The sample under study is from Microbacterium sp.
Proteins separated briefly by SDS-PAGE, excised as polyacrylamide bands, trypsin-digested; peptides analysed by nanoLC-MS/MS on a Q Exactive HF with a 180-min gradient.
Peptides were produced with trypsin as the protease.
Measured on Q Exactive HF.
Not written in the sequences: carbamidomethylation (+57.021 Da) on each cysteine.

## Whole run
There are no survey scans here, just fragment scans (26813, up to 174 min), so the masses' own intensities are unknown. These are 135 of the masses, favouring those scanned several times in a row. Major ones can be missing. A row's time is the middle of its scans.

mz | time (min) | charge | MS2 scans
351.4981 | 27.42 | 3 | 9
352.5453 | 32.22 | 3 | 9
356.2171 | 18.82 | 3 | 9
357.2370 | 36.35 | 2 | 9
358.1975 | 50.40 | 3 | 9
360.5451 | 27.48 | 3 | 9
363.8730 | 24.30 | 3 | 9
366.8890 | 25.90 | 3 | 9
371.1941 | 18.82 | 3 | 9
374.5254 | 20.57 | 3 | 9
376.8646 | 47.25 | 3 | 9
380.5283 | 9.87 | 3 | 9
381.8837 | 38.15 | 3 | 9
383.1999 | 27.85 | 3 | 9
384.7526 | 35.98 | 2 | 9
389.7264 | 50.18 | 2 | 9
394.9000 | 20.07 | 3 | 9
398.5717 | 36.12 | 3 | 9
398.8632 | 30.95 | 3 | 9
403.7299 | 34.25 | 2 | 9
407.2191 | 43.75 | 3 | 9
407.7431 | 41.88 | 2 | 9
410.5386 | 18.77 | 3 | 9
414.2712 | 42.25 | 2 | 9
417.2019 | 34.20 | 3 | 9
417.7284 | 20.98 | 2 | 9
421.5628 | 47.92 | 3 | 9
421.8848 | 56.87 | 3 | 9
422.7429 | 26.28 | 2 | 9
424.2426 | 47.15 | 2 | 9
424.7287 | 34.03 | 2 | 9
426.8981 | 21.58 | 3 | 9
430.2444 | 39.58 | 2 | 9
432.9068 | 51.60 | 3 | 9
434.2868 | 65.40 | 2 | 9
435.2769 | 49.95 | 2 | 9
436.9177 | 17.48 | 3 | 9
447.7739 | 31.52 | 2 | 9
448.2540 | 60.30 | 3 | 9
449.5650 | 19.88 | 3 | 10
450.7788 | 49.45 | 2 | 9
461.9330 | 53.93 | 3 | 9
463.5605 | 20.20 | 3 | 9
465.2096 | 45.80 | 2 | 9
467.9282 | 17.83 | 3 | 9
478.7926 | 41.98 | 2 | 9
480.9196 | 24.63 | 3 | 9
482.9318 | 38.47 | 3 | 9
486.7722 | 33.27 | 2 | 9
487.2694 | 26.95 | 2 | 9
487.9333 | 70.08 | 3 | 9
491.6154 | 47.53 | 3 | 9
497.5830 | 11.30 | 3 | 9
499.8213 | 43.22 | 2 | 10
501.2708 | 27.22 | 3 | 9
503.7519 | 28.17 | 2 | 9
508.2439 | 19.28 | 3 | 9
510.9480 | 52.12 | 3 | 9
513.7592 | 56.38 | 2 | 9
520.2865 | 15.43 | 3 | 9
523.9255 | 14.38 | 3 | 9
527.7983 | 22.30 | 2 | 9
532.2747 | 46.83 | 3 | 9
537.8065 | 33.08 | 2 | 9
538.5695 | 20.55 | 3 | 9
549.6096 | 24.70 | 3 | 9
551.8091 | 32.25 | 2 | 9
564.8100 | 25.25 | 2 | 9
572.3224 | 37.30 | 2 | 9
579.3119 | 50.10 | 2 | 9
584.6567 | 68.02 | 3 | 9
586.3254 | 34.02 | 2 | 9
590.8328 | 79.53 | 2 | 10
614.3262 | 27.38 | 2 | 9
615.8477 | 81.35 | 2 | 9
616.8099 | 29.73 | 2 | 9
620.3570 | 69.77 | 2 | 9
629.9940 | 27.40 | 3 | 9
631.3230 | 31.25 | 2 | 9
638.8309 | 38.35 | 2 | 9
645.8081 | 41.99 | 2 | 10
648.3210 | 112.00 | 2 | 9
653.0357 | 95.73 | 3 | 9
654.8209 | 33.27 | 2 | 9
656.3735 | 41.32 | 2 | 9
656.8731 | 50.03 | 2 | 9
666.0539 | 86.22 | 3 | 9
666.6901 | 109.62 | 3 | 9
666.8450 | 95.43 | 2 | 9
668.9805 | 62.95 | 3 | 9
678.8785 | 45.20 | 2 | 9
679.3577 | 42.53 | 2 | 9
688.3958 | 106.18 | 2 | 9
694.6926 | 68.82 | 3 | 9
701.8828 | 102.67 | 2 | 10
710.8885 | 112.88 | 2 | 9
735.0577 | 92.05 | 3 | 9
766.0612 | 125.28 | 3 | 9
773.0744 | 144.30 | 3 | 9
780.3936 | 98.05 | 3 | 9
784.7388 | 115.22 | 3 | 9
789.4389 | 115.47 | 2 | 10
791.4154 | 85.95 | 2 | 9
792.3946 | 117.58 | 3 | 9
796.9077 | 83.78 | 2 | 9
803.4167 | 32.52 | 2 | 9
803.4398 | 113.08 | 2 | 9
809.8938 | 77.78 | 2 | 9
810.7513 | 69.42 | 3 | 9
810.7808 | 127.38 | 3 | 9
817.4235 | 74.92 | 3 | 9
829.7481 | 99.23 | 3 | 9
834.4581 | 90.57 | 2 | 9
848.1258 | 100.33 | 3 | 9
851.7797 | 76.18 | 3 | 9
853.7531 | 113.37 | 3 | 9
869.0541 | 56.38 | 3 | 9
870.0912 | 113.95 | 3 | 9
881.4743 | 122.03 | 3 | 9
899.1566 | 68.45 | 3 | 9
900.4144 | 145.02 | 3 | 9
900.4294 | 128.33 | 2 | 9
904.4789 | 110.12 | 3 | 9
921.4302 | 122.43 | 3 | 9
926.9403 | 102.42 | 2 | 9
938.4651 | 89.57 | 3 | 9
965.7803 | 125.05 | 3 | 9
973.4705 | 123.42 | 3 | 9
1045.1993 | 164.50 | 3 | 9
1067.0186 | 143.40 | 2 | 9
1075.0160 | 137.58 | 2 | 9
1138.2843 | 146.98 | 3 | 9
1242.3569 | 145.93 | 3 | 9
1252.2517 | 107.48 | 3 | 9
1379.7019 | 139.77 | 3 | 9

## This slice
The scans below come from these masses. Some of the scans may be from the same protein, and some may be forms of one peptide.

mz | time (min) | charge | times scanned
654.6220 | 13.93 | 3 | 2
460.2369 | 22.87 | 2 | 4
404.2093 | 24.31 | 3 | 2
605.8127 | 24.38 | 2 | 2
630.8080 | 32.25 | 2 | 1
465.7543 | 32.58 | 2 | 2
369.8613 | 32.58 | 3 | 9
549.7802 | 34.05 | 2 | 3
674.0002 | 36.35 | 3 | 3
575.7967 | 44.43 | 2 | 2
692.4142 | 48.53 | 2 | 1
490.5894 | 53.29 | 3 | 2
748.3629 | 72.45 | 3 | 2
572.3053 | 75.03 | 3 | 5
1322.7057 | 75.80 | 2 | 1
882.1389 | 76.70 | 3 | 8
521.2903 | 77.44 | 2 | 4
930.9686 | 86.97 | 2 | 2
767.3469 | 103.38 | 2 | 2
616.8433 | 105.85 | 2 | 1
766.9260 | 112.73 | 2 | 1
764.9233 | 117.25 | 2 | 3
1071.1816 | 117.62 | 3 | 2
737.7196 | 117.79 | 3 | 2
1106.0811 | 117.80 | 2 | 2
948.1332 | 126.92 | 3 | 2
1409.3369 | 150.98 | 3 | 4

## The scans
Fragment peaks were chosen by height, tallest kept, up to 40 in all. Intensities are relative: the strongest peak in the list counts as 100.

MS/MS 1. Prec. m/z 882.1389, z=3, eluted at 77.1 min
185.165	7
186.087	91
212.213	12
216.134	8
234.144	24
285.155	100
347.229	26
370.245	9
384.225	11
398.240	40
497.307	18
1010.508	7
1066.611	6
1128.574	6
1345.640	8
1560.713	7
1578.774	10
Ion assignments: 285.16 = b3; 186.09 = b2; 398.24 = b4; 347.23 = y3; 234.14 = y2; 497.31 = b5; 1578.77 = y14; 370.25 = a4; 216.13 = y2-H2O; 1010.51 = y19^2; 1066.61 = b11
Rank 1: GQVIVKPGSVTPHTDFEGTAYILSK
Reliability: 0.90
Also possible: none found

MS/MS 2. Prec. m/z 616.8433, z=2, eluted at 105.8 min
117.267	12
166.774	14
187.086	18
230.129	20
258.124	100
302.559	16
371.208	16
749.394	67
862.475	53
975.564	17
Ion assignments: 258.12 = b2; 749.39 = y7; 862.48 = y8; 230.13 = a2; 975.56 = y9; 371.21 = b3
Rank 1: AWIIGGAEIFR
Reliability: 0.90
Also possible: none found

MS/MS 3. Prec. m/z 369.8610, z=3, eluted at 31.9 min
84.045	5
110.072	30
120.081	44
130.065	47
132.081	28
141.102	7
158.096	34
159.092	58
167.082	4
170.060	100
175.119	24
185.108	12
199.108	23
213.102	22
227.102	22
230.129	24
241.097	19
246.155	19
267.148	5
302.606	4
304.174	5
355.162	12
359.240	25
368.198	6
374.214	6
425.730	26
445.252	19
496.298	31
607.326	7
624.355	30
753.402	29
Ion assignments: 159.09 = imm(W); 496.30 = y4; 110.07 = imm(H); 624.36 = y5; 753.40 = y6; 425.73 = y7^2; 359.24 = y3; 230.13 = a2; 175.12 = y1; 199.11 = internal-PE-CO; 227.10 = internal-PE; 246.16 = y2; 355.16 = internal-PEQ; 607.33 = y5-NH3; 368.20 = y6-H2O^2; 84.05 = imm(E-H2O)
Rank 1: WAPEQHLAR
Reliability: 0.99
Also possible: none found

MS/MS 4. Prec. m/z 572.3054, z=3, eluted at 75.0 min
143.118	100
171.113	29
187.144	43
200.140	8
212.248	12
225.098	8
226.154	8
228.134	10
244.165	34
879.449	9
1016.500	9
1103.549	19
Ion assignments: 143.12 = a2; 244.17 = y2; 171.11 = b2; 1103.55 = y9; 228.13 = internal-IN; 879.45 = y7; 1016.50 = y8; 200.14 = internal-IN-CO; 225.10 = internal-SH; 226.15 = y2-H2O
Rank 1: GITINISHIEYETPK
Reliability: 0.90
Also possible: none found

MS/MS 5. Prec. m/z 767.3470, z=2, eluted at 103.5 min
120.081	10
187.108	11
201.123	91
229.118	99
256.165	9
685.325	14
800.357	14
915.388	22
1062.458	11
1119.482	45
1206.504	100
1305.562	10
Ion assignments: 1206.50 = y10; 229.12 = b2; 201.12 = a2; 1119.48 = y9; 915.39 = y7; 800.36 = y6; 685.33 = y5; 1062.46 = y8; 187.11 = internal-VS; 1305.56 = y11; 120.08 = imm(F)
Rank 1: DLVSGFDDEYFAR
Reliability: 0.99
Also possible: none found

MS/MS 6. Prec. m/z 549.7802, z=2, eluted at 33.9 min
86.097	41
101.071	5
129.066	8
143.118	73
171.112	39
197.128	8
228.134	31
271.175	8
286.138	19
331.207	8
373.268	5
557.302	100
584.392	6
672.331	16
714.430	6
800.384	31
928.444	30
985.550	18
Ion assignments: 557.30 = y5; 143.12 = a2; 86.10 = imm(L/I); 171.11 = b2; 228.13 = b3; 800.38 = y8; 928.44 = y10; 286.14 = internal-EVG; 672.33 = y6; 129.07 = internal-GA; 331.21 = y3; 101.07 = internal-GA-CO
Rank 1: GLGAGADPEVGR
Reliability: 0.99
Also possible: none found

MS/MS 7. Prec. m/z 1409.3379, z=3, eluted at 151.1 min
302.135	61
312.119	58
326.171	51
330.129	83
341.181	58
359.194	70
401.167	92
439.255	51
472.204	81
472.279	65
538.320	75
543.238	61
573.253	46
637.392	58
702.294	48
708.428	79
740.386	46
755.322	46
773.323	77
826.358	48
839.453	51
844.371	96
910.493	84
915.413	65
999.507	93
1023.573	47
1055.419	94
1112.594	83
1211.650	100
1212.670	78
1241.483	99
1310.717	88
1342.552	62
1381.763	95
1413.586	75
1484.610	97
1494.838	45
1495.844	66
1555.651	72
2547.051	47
Ion assignments: no assignments
Rank 1: none found

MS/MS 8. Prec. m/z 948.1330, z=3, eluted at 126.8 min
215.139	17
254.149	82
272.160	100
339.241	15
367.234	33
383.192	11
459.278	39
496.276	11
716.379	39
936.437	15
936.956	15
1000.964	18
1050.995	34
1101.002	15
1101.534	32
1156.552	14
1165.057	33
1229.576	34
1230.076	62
Ion assignments: 272.16 = b3; 254.15 = b3-H2O; 1230.08 = y23^2 isotope; 716.38 = y7; 459.28 = y4; 1229.58 = y23^2; 367.23 = b4-H2O; 1165.06 = y22^2; 1000.96 = y19^2; 215.14 = internal-LT; 936.44 = y18^2; 496.28 = b5-H2O
Rank 1: GLTLEQTVEAVQQGIEEGEDAADRAGR
Reliability: 0.90
Also possible: none found

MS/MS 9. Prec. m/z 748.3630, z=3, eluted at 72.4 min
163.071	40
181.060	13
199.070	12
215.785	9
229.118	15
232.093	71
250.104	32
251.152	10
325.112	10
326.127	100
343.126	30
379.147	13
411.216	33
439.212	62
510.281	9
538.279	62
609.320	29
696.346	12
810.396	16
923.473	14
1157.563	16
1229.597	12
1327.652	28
Ion assignments: 326.13 = b3; 232.09 = y3-H2O; 439.21 = b4; 538.28 = b5; 163.07 = y2; 411.22 = a4; 250.10 = y3; 609.32 = b6; 810.40 = b8; 229.12 = internal-VE; 923.47 = b9; 379.15 = y4; 696.35 = b7; 251.15 = internal-HL
Rank 1: MGHLVASNIVDASRDAGAVESGS
Reliability: 0.90
Also possible: none found

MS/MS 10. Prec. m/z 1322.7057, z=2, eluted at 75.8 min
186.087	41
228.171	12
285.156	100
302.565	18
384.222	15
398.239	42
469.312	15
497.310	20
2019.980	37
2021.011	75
Same neutral mass as scan 1, at another charge. Shared peaks include scan 1's b2, b3, b4 and b5.
Ion assignments: 285.16 = b3; 398.24 = b4; 186.09 = b2; 497.31 = b5; 469.31 = a5; 228.17 = internal-VK
Rank 1: GQVIVKPGSVTPHTDFEGTAYILSK
Reliability: 0.60
Also possible: anything else 0.40

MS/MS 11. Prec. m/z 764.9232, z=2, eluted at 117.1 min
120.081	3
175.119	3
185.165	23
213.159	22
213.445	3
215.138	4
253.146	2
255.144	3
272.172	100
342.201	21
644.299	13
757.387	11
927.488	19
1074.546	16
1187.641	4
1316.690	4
Ion assignments: 272.17 = y2; 185.17 = a2; 213.16 = b2; 342.20 = b3; 927.49 = y9; 644.30 = y6; 757.39 = y7; 1316.69 = y12; 1187.64 = y11; 175.12 = y1; 120.08 = imm(F); 255.14 = y2-NH3
Rank 1: LVELFGLIGAEDPR
Reliability: 0.99
Also possible: none found

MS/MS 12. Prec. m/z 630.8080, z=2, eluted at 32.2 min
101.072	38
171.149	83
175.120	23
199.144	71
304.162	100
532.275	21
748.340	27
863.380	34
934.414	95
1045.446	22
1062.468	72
Ion assignments: 304.16 = y2; 934.41 = y8; 171.15 = a2; 1062.47 = y9; 199.14 = b2; 101.07 = imm(Q); 863.38 = y7; 748.34 = y6; 175.12 = y1; 1045.45 = y9-NH3; 532.28 = y4
Rank 1: VVQADSELDER
Reliability: 0.99
Also possible: none found

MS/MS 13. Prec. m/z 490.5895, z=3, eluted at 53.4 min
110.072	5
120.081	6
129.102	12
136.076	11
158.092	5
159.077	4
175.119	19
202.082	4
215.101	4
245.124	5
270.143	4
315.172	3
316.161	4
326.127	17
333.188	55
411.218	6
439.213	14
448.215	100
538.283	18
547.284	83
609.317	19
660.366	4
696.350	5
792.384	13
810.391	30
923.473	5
Against scan 9, the neutral mass is about 773.32 Da lighter. The peaks in common include scan 9's b3, b4, b5, b6, b7, b8 and b9.
Ion assignments: 448.22 = y4; 547.28 = y5; 333.19 = y3; 810.39 = b8; 175.12 = y1; 609.32 = b6; 538.28 = b5; 326.13 = b3; 439.21 = b4; 792.38 = b8-H2O; 411.22 = a4; 923.47 = b9; 110.07 = imm(H); 245.12 = y2-NH3; 158.09 = y1-NH3; 696.35 = b7; 159.08 = internal-AS; 202.08 = internal-SN; 215.10 = internal-VD; 316.16 = y3-NH3; 660.37 = y6
Rank 1: MGHLVASNIVDASR
Reliability: 0.99
Also possible: none found

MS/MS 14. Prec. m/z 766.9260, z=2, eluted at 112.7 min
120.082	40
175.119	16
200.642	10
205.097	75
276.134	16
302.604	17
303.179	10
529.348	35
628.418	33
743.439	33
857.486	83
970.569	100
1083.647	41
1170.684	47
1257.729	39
Ion assignments: 970.57 = y8; 857.49 = y7; 205.10 = b2; 1170.68 = y10; 1083.65 = y9; 120.08 = imm(F); 1257.73 = y11; 529.35 = y4; 743.44 = y6; 628.42 = y5; 276.13 = b3; 175.12 = y1; 303.18 = y2
Rank 1: FGASSLLNDVLLQR
Reliability: 0.99
Also possible: none found

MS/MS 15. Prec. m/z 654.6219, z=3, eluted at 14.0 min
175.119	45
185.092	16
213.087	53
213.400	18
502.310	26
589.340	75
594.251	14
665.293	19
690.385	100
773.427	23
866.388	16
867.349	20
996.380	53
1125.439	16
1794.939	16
Ion assignments: 690.39 = y6; 589.34 = y5; 213.09 = b2-H2O; 996.38 = b9; 175.12 = y1; 502.31 = y4; 773.43 = y7-CH4SO; 867.35 = b8; 665.29 = b6; 1125.44 = b10; 866.39 = y15^2; 594.25 = b5
Rank 1: [Acetyl]-STPEHASDEEM[Oxidation]TSAQKR
Reliability: 0.99
Also possible: none found

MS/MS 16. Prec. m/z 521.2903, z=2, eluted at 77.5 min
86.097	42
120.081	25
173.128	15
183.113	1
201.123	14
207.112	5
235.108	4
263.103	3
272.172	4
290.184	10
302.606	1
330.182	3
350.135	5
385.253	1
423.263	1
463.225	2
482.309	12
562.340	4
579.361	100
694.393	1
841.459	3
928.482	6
Ion assignments: 579.36 = y5; 86.10 = imm(L/I); 120.08 = imm(F); 173.13 = a2; 201.12 = b2; 482.31 = y4; 290.18 = y5^2; 928.48 = y8; 350.14 = internal-SFD; 207.11 = internal-SF-CO; 235.11 = internal-SF; 272.17 = y2; 562.34 = y5-NH3; 263.10 = internal-FD; 841.46 = y7; 330.18 = b3-H2O; 463.23 = b4; 183.11 = b2-H2O; 694.39 = y6; 385.25 = y3
Rank 1: ISFDPPLPR
Reliability: 0.99
Also possible: none found

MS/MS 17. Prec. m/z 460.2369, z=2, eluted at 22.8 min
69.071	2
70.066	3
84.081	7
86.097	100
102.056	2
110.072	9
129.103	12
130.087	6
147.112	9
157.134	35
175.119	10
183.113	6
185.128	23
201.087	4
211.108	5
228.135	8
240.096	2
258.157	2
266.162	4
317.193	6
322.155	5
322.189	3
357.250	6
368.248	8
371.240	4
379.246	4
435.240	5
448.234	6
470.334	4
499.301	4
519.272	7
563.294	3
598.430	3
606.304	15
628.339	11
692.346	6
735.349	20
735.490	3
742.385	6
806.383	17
Ion assignments: 86.10 = imm(L/I); 157.13 = a2; 185.13 = b2; 735.35 = y7; 806.38 = y8; 606.30 = y6; 175.12 = y1; 519.27 = y5; 317.19 = y3; 448.23 = y4; 201.09 = internal-AE; 102.06 = imm(E)
Rank 1: IAESAMAAR
Reliability: 0.99
Also possible: none found

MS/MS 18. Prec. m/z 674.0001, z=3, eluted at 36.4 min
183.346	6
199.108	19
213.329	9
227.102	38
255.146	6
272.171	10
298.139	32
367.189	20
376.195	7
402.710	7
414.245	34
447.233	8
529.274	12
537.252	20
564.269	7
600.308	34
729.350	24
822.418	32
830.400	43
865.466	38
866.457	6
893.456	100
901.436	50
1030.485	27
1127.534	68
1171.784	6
Ion assignments: 893.46 = b8; 1127.53 = y11; 901.44 = y9; 830.40 = y8; 865.47 = a8; 227.10 = internal-PE; 414.25 = y4; 600.31 = y6; 298.14 = internal-APE; 822.42 = b7; 1030.49 = y10; 729.35 = y7; 367.19 = b6-H2O^2; 537.25 = b4; 199.11 = internal-PE-CO; 529.27 = y5; 272.17 = y2; 447.23 = b8^2; 376.20 = b6^2; 564.27 = y11^2; 402.71 = b7-H2O^2; 255.15 = y2-NH3
Rank 1: RHDQLTAAPEATEADAAPR
Reliability: 0.99
Also possible: none found

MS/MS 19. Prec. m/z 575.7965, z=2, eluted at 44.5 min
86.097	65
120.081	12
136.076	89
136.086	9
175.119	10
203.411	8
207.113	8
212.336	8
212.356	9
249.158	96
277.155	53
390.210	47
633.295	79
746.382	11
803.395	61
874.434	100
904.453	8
Ion assignments: 874.43 = y10; 249.16 = a2; 136.08 = imm(Y); 633.30 = y7; 86.10 = imm(L/I); 803.40 = y9; 277.16 = b2; 390.21 = y4; 746.38 = y8; 175.12 = y1
Rank 1: LYAGLGADGSAR
Reliability: 0.99
Also possible: none found

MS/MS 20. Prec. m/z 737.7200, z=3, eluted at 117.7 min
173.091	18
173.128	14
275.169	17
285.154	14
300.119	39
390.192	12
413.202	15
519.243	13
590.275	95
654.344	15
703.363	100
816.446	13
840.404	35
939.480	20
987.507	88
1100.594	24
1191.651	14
Ion assignments: 703.36 = y7; 590.28 = y6; 987.51 = y10; 300.12 = internal-PSD; 1100.59 = y11; 173.09 = b2; 275.17 = y3; 413.20 = internal-PSDL; 654.34 = internal-PSDLLQ; 285.15 = internal-LGN; 816.45 = y8; 519.24 = y5; 390.19 = y4
Rank 1: TAPSDLLQGEVLGNLIAEDGAK
Reliability: 0.90
Also possible: none found

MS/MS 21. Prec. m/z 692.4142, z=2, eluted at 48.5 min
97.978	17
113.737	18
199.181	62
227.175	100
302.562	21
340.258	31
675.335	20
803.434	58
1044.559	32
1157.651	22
Ion assignments: 227.18 = b2; 199.18 = a2; 803.43 = y7; 1044.56 = y9; 340.26 = b3; 1157.65 = y10; 675.34 = y6
Rank 1: LLLLQKEQEAAK
Reliability: 0.90
Also possible: none found

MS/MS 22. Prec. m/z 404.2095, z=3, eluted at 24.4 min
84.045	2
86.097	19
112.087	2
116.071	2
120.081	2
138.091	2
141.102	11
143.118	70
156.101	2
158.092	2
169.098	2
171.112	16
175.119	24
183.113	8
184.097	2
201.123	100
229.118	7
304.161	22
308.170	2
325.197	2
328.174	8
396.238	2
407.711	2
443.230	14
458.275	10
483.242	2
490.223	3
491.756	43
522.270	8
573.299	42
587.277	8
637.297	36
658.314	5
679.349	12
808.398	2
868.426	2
Ion assignments: 201.12 = a2; 491.76 = y9^2; 175.12 = y1; 304.16 = y2; 86.10 = imm(L/I); 443.23 = y8^2; 141.10 = internal-PA-CO; 328.17 = y9^3; 587.28 = y5; 229.12 = b2; 658.31 = y6; 490.22 = y4; 112.09 = imm(R-NH3); 483.24 = y9-NH3^2; 84.05 = imm(E-H2O); 325.20 = internal-PAR; 868.43 = y8-NH3; 158.09 = y1-NH3; 169.10 = internal-PA; 407.71 = y7^2
Rank 1: DLPARAPGEER
Reliability: 0.99
Also possible: none found

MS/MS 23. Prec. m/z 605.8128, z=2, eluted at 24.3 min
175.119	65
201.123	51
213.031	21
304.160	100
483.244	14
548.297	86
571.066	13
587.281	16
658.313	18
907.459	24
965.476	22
Same neutral mass as scan 22, at another charge and at about the same time. The peaks in common include that scan's y1, y2, y5 and y6.
Ion assignments: 304.16 = y2; 548.30 = y10^2; 175.12 = y1; 201.12 = a2; 907.46 = b9; 965.48 = y9-NH3; 658.31 = y6; 587.28 = y5; 483.24 = y9-NH3^2
Rank 1: DLPARAPGEER
Reliability: 0.99
Also possible: none found

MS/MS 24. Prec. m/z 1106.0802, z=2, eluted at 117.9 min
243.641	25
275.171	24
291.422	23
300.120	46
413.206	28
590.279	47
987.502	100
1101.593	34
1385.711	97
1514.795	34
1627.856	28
Same neutral mass as scan 20, in a different charge state and at about the same time. The peaks in common include that scan's y3, y6 and y10.
Ion assignments: 987.50 = y10; 1385.71 = y14; 590.28 = y6; 300.12 = internal-PSD; 413.21 = internal-PSDL; 275.17 = y3
Rank 1: TAPSDLLQGEVLGNLIAEDGAK
Reliability: 0.60
Also possible: anything else 0.40

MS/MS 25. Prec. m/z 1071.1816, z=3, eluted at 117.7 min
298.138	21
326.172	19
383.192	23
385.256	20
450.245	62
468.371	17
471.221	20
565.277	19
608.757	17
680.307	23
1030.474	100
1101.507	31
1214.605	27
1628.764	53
Ion assignments: 1030.47 = y10; 450.25 = y4; 1628.76 = y16; 1101.51 = y11; 1214.61 = y12; 383.19 = internal-GPLD; 680.31 = y6; 471.22 = b6; 565.28 = y5; 326.17 = internal-PLD
Rank 1: AAAAEGPLDVQAQFDVADLDLAGGHVDDAFGR
Reliability: 0.90
Also possible: none found

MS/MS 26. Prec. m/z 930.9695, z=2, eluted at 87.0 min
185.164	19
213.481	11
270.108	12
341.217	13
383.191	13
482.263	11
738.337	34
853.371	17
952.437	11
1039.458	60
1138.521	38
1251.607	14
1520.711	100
Ion assignments: 1520.71 = y14; 1039.46 = y9; 1138.52 = y10; 738.34 = y6; 185.16 = a2; 853.37 = y7; 1251.61 = y11; 341.22 = b3; 383.19 = internal-PGDI; 270.11 = internal-PGD; 952.44 = y8; 482.26 = internal-PGDIV
Rank 1: VLQPGDIVSVDCGAQFR
Reliability: 0.90
Also possible: none found

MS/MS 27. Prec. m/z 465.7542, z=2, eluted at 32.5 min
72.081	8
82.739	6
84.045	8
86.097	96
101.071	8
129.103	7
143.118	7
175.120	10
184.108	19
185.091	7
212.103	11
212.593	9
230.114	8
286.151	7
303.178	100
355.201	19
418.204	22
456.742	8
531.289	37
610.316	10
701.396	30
Ion assignments: 303.18 = y2; 86.10 = imm(L/I); 531.29 = y4; 701.40 = y6; 418.20 = y3; 212.10 = b2-H2O; 175.12 = y1; 610.32 = b6-H2O; 101.07 = a1; 84.05 = imm(Q-NH3); 230.11 = b2; 286.15 = y2-NH3
Rank 1: QTGLLDQR
Reliability: 0.99
Also possible: none found

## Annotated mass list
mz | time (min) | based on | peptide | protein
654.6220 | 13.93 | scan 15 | [Acetyl]-STPEHASDEEM[Oxidation]TSAQKR | Multidrug transporter (A0ACD4B5H9)
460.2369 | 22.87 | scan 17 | IAESAMAAR | fbaA
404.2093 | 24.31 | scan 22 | DLPARAPGEER | gcvT
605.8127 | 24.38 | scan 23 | DLPARAPGEER | gcvT
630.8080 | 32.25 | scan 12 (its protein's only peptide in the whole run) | VVQADSELDER | Response regulator transcription factor (A0ACD4B3B3) (rests on one peptide)
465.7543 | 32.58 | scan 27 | QTGLLDQR | whiA
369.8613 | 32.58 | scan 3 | WAPEQHLAR | add1
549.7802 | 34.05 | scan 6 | GLGAGADPEVGR | ftsZ
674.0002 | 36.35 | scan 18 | RHDQLTAAPEATEADAAPR | Multidrug transporter (A0ACD4B5H9)
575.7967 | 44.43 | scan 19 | LYAGLGADGSAR | M18 family aminopeptidase (A0AAJ5VA27)
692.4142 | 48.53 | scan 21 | LLLLQKEQEAAK | prfB
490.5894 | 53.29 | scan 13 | MGHLVASNIVDASR | FAD-dependent oxidoreductase (A0ACD4B479)
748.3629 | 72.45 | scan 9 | MGHLVASNIVDASRDAGAVESGS | FAD-dependent oxidoreductase (A0ACD4B479)
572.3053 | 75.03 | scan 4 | GITINISHIEYETPK | tuf
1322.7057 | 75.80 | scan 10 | GQVIVKPGSVTPHTDFEGTAYILSK (uncertain) | tuf, if the peptide is right
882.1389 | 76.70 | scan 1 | GQVIVKPGSVTPHTDFEGTAYILSK | tuf
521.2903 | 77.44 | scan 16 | ISFDPPLPR | FAD-dependent oxidoreductase (A0ACD4B479)
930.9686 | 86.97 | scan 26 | VLQPGDIVSVDCGAQFR | Methionine aminopeptidase (A0A4Y4B157)
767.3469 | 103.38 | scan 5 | DLVSGFDDEYFAR | pepN
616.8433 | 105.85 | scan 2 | AWIIGGAEIFR | Dihydrofolate reductase (A0AAD3X4K2)
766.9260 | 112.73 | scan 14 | FGASSLLNDVLLQR | deoC
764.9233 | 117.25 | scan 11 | LVELFGLIGAEDPR | Tetratricopeptide repeat protein (A0ACD4B1L1)
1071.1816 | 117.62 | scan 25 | AAAAEGPLDVQAQFDVADLDLAGGHVDDAFGR | Tetratricopeptide repeat protein (A0ACD4B1L1)
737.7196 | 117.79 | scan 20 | TAPSDLLQGEVLGNLIAEDGAK | ABC transporter substrate-binding protein (A0AAJ5VCV5)
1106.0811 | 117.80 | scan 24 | TAPSDLLQGEVLGNLIAEDGAK (uncertain) | ABC transporter substrate-binding protein (A0AAJ5VCV5), if the peptide is right
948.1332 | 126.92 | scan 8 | GLTLEQTVEAVQQGIEEGEDAADRAGR | add1
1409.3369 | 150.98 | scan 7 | no label | -

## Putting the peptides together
- Scans 1 and 4: 2 peptides of Elongation factor Tu (tuf, A0ACD4B3X4, Microbacterium maritypicum). These scans cover residues 63-77 and 292-316 of its 396 residues. Scan 10 may belong here too.
- Scans 3 and 8: 2 peptides of adenosine deaminase (add1, A0A4Y4B7Y2, Microbacterium maritypicum). These scans cover residues 112-147 of its 371 residues.
- Scans 9, 13 and 16: 3 peptides of FAD-dependent oxidoreductase (NMQ05_14310, A0ACD4B479, Microbacterium maritypicum). These scans cover residues 271-279 and 438-460 of its 460 residues.
- Scans 11 and 25: 2 peptides of Tetratricopeptide repeat protein (NMQ05_09540, A0ACD4B1L1, Microbacterium maritypicum). These scans cover residues 230-261 and 281-294 of its 307 residues.
- Scans 15 and 18: 2 peptides of Multidrug transporter (NMQ05_17170, A0ACD4B5H9, Microbacterium maritypicum). These scans cover residues 2-36 of its 71 residues.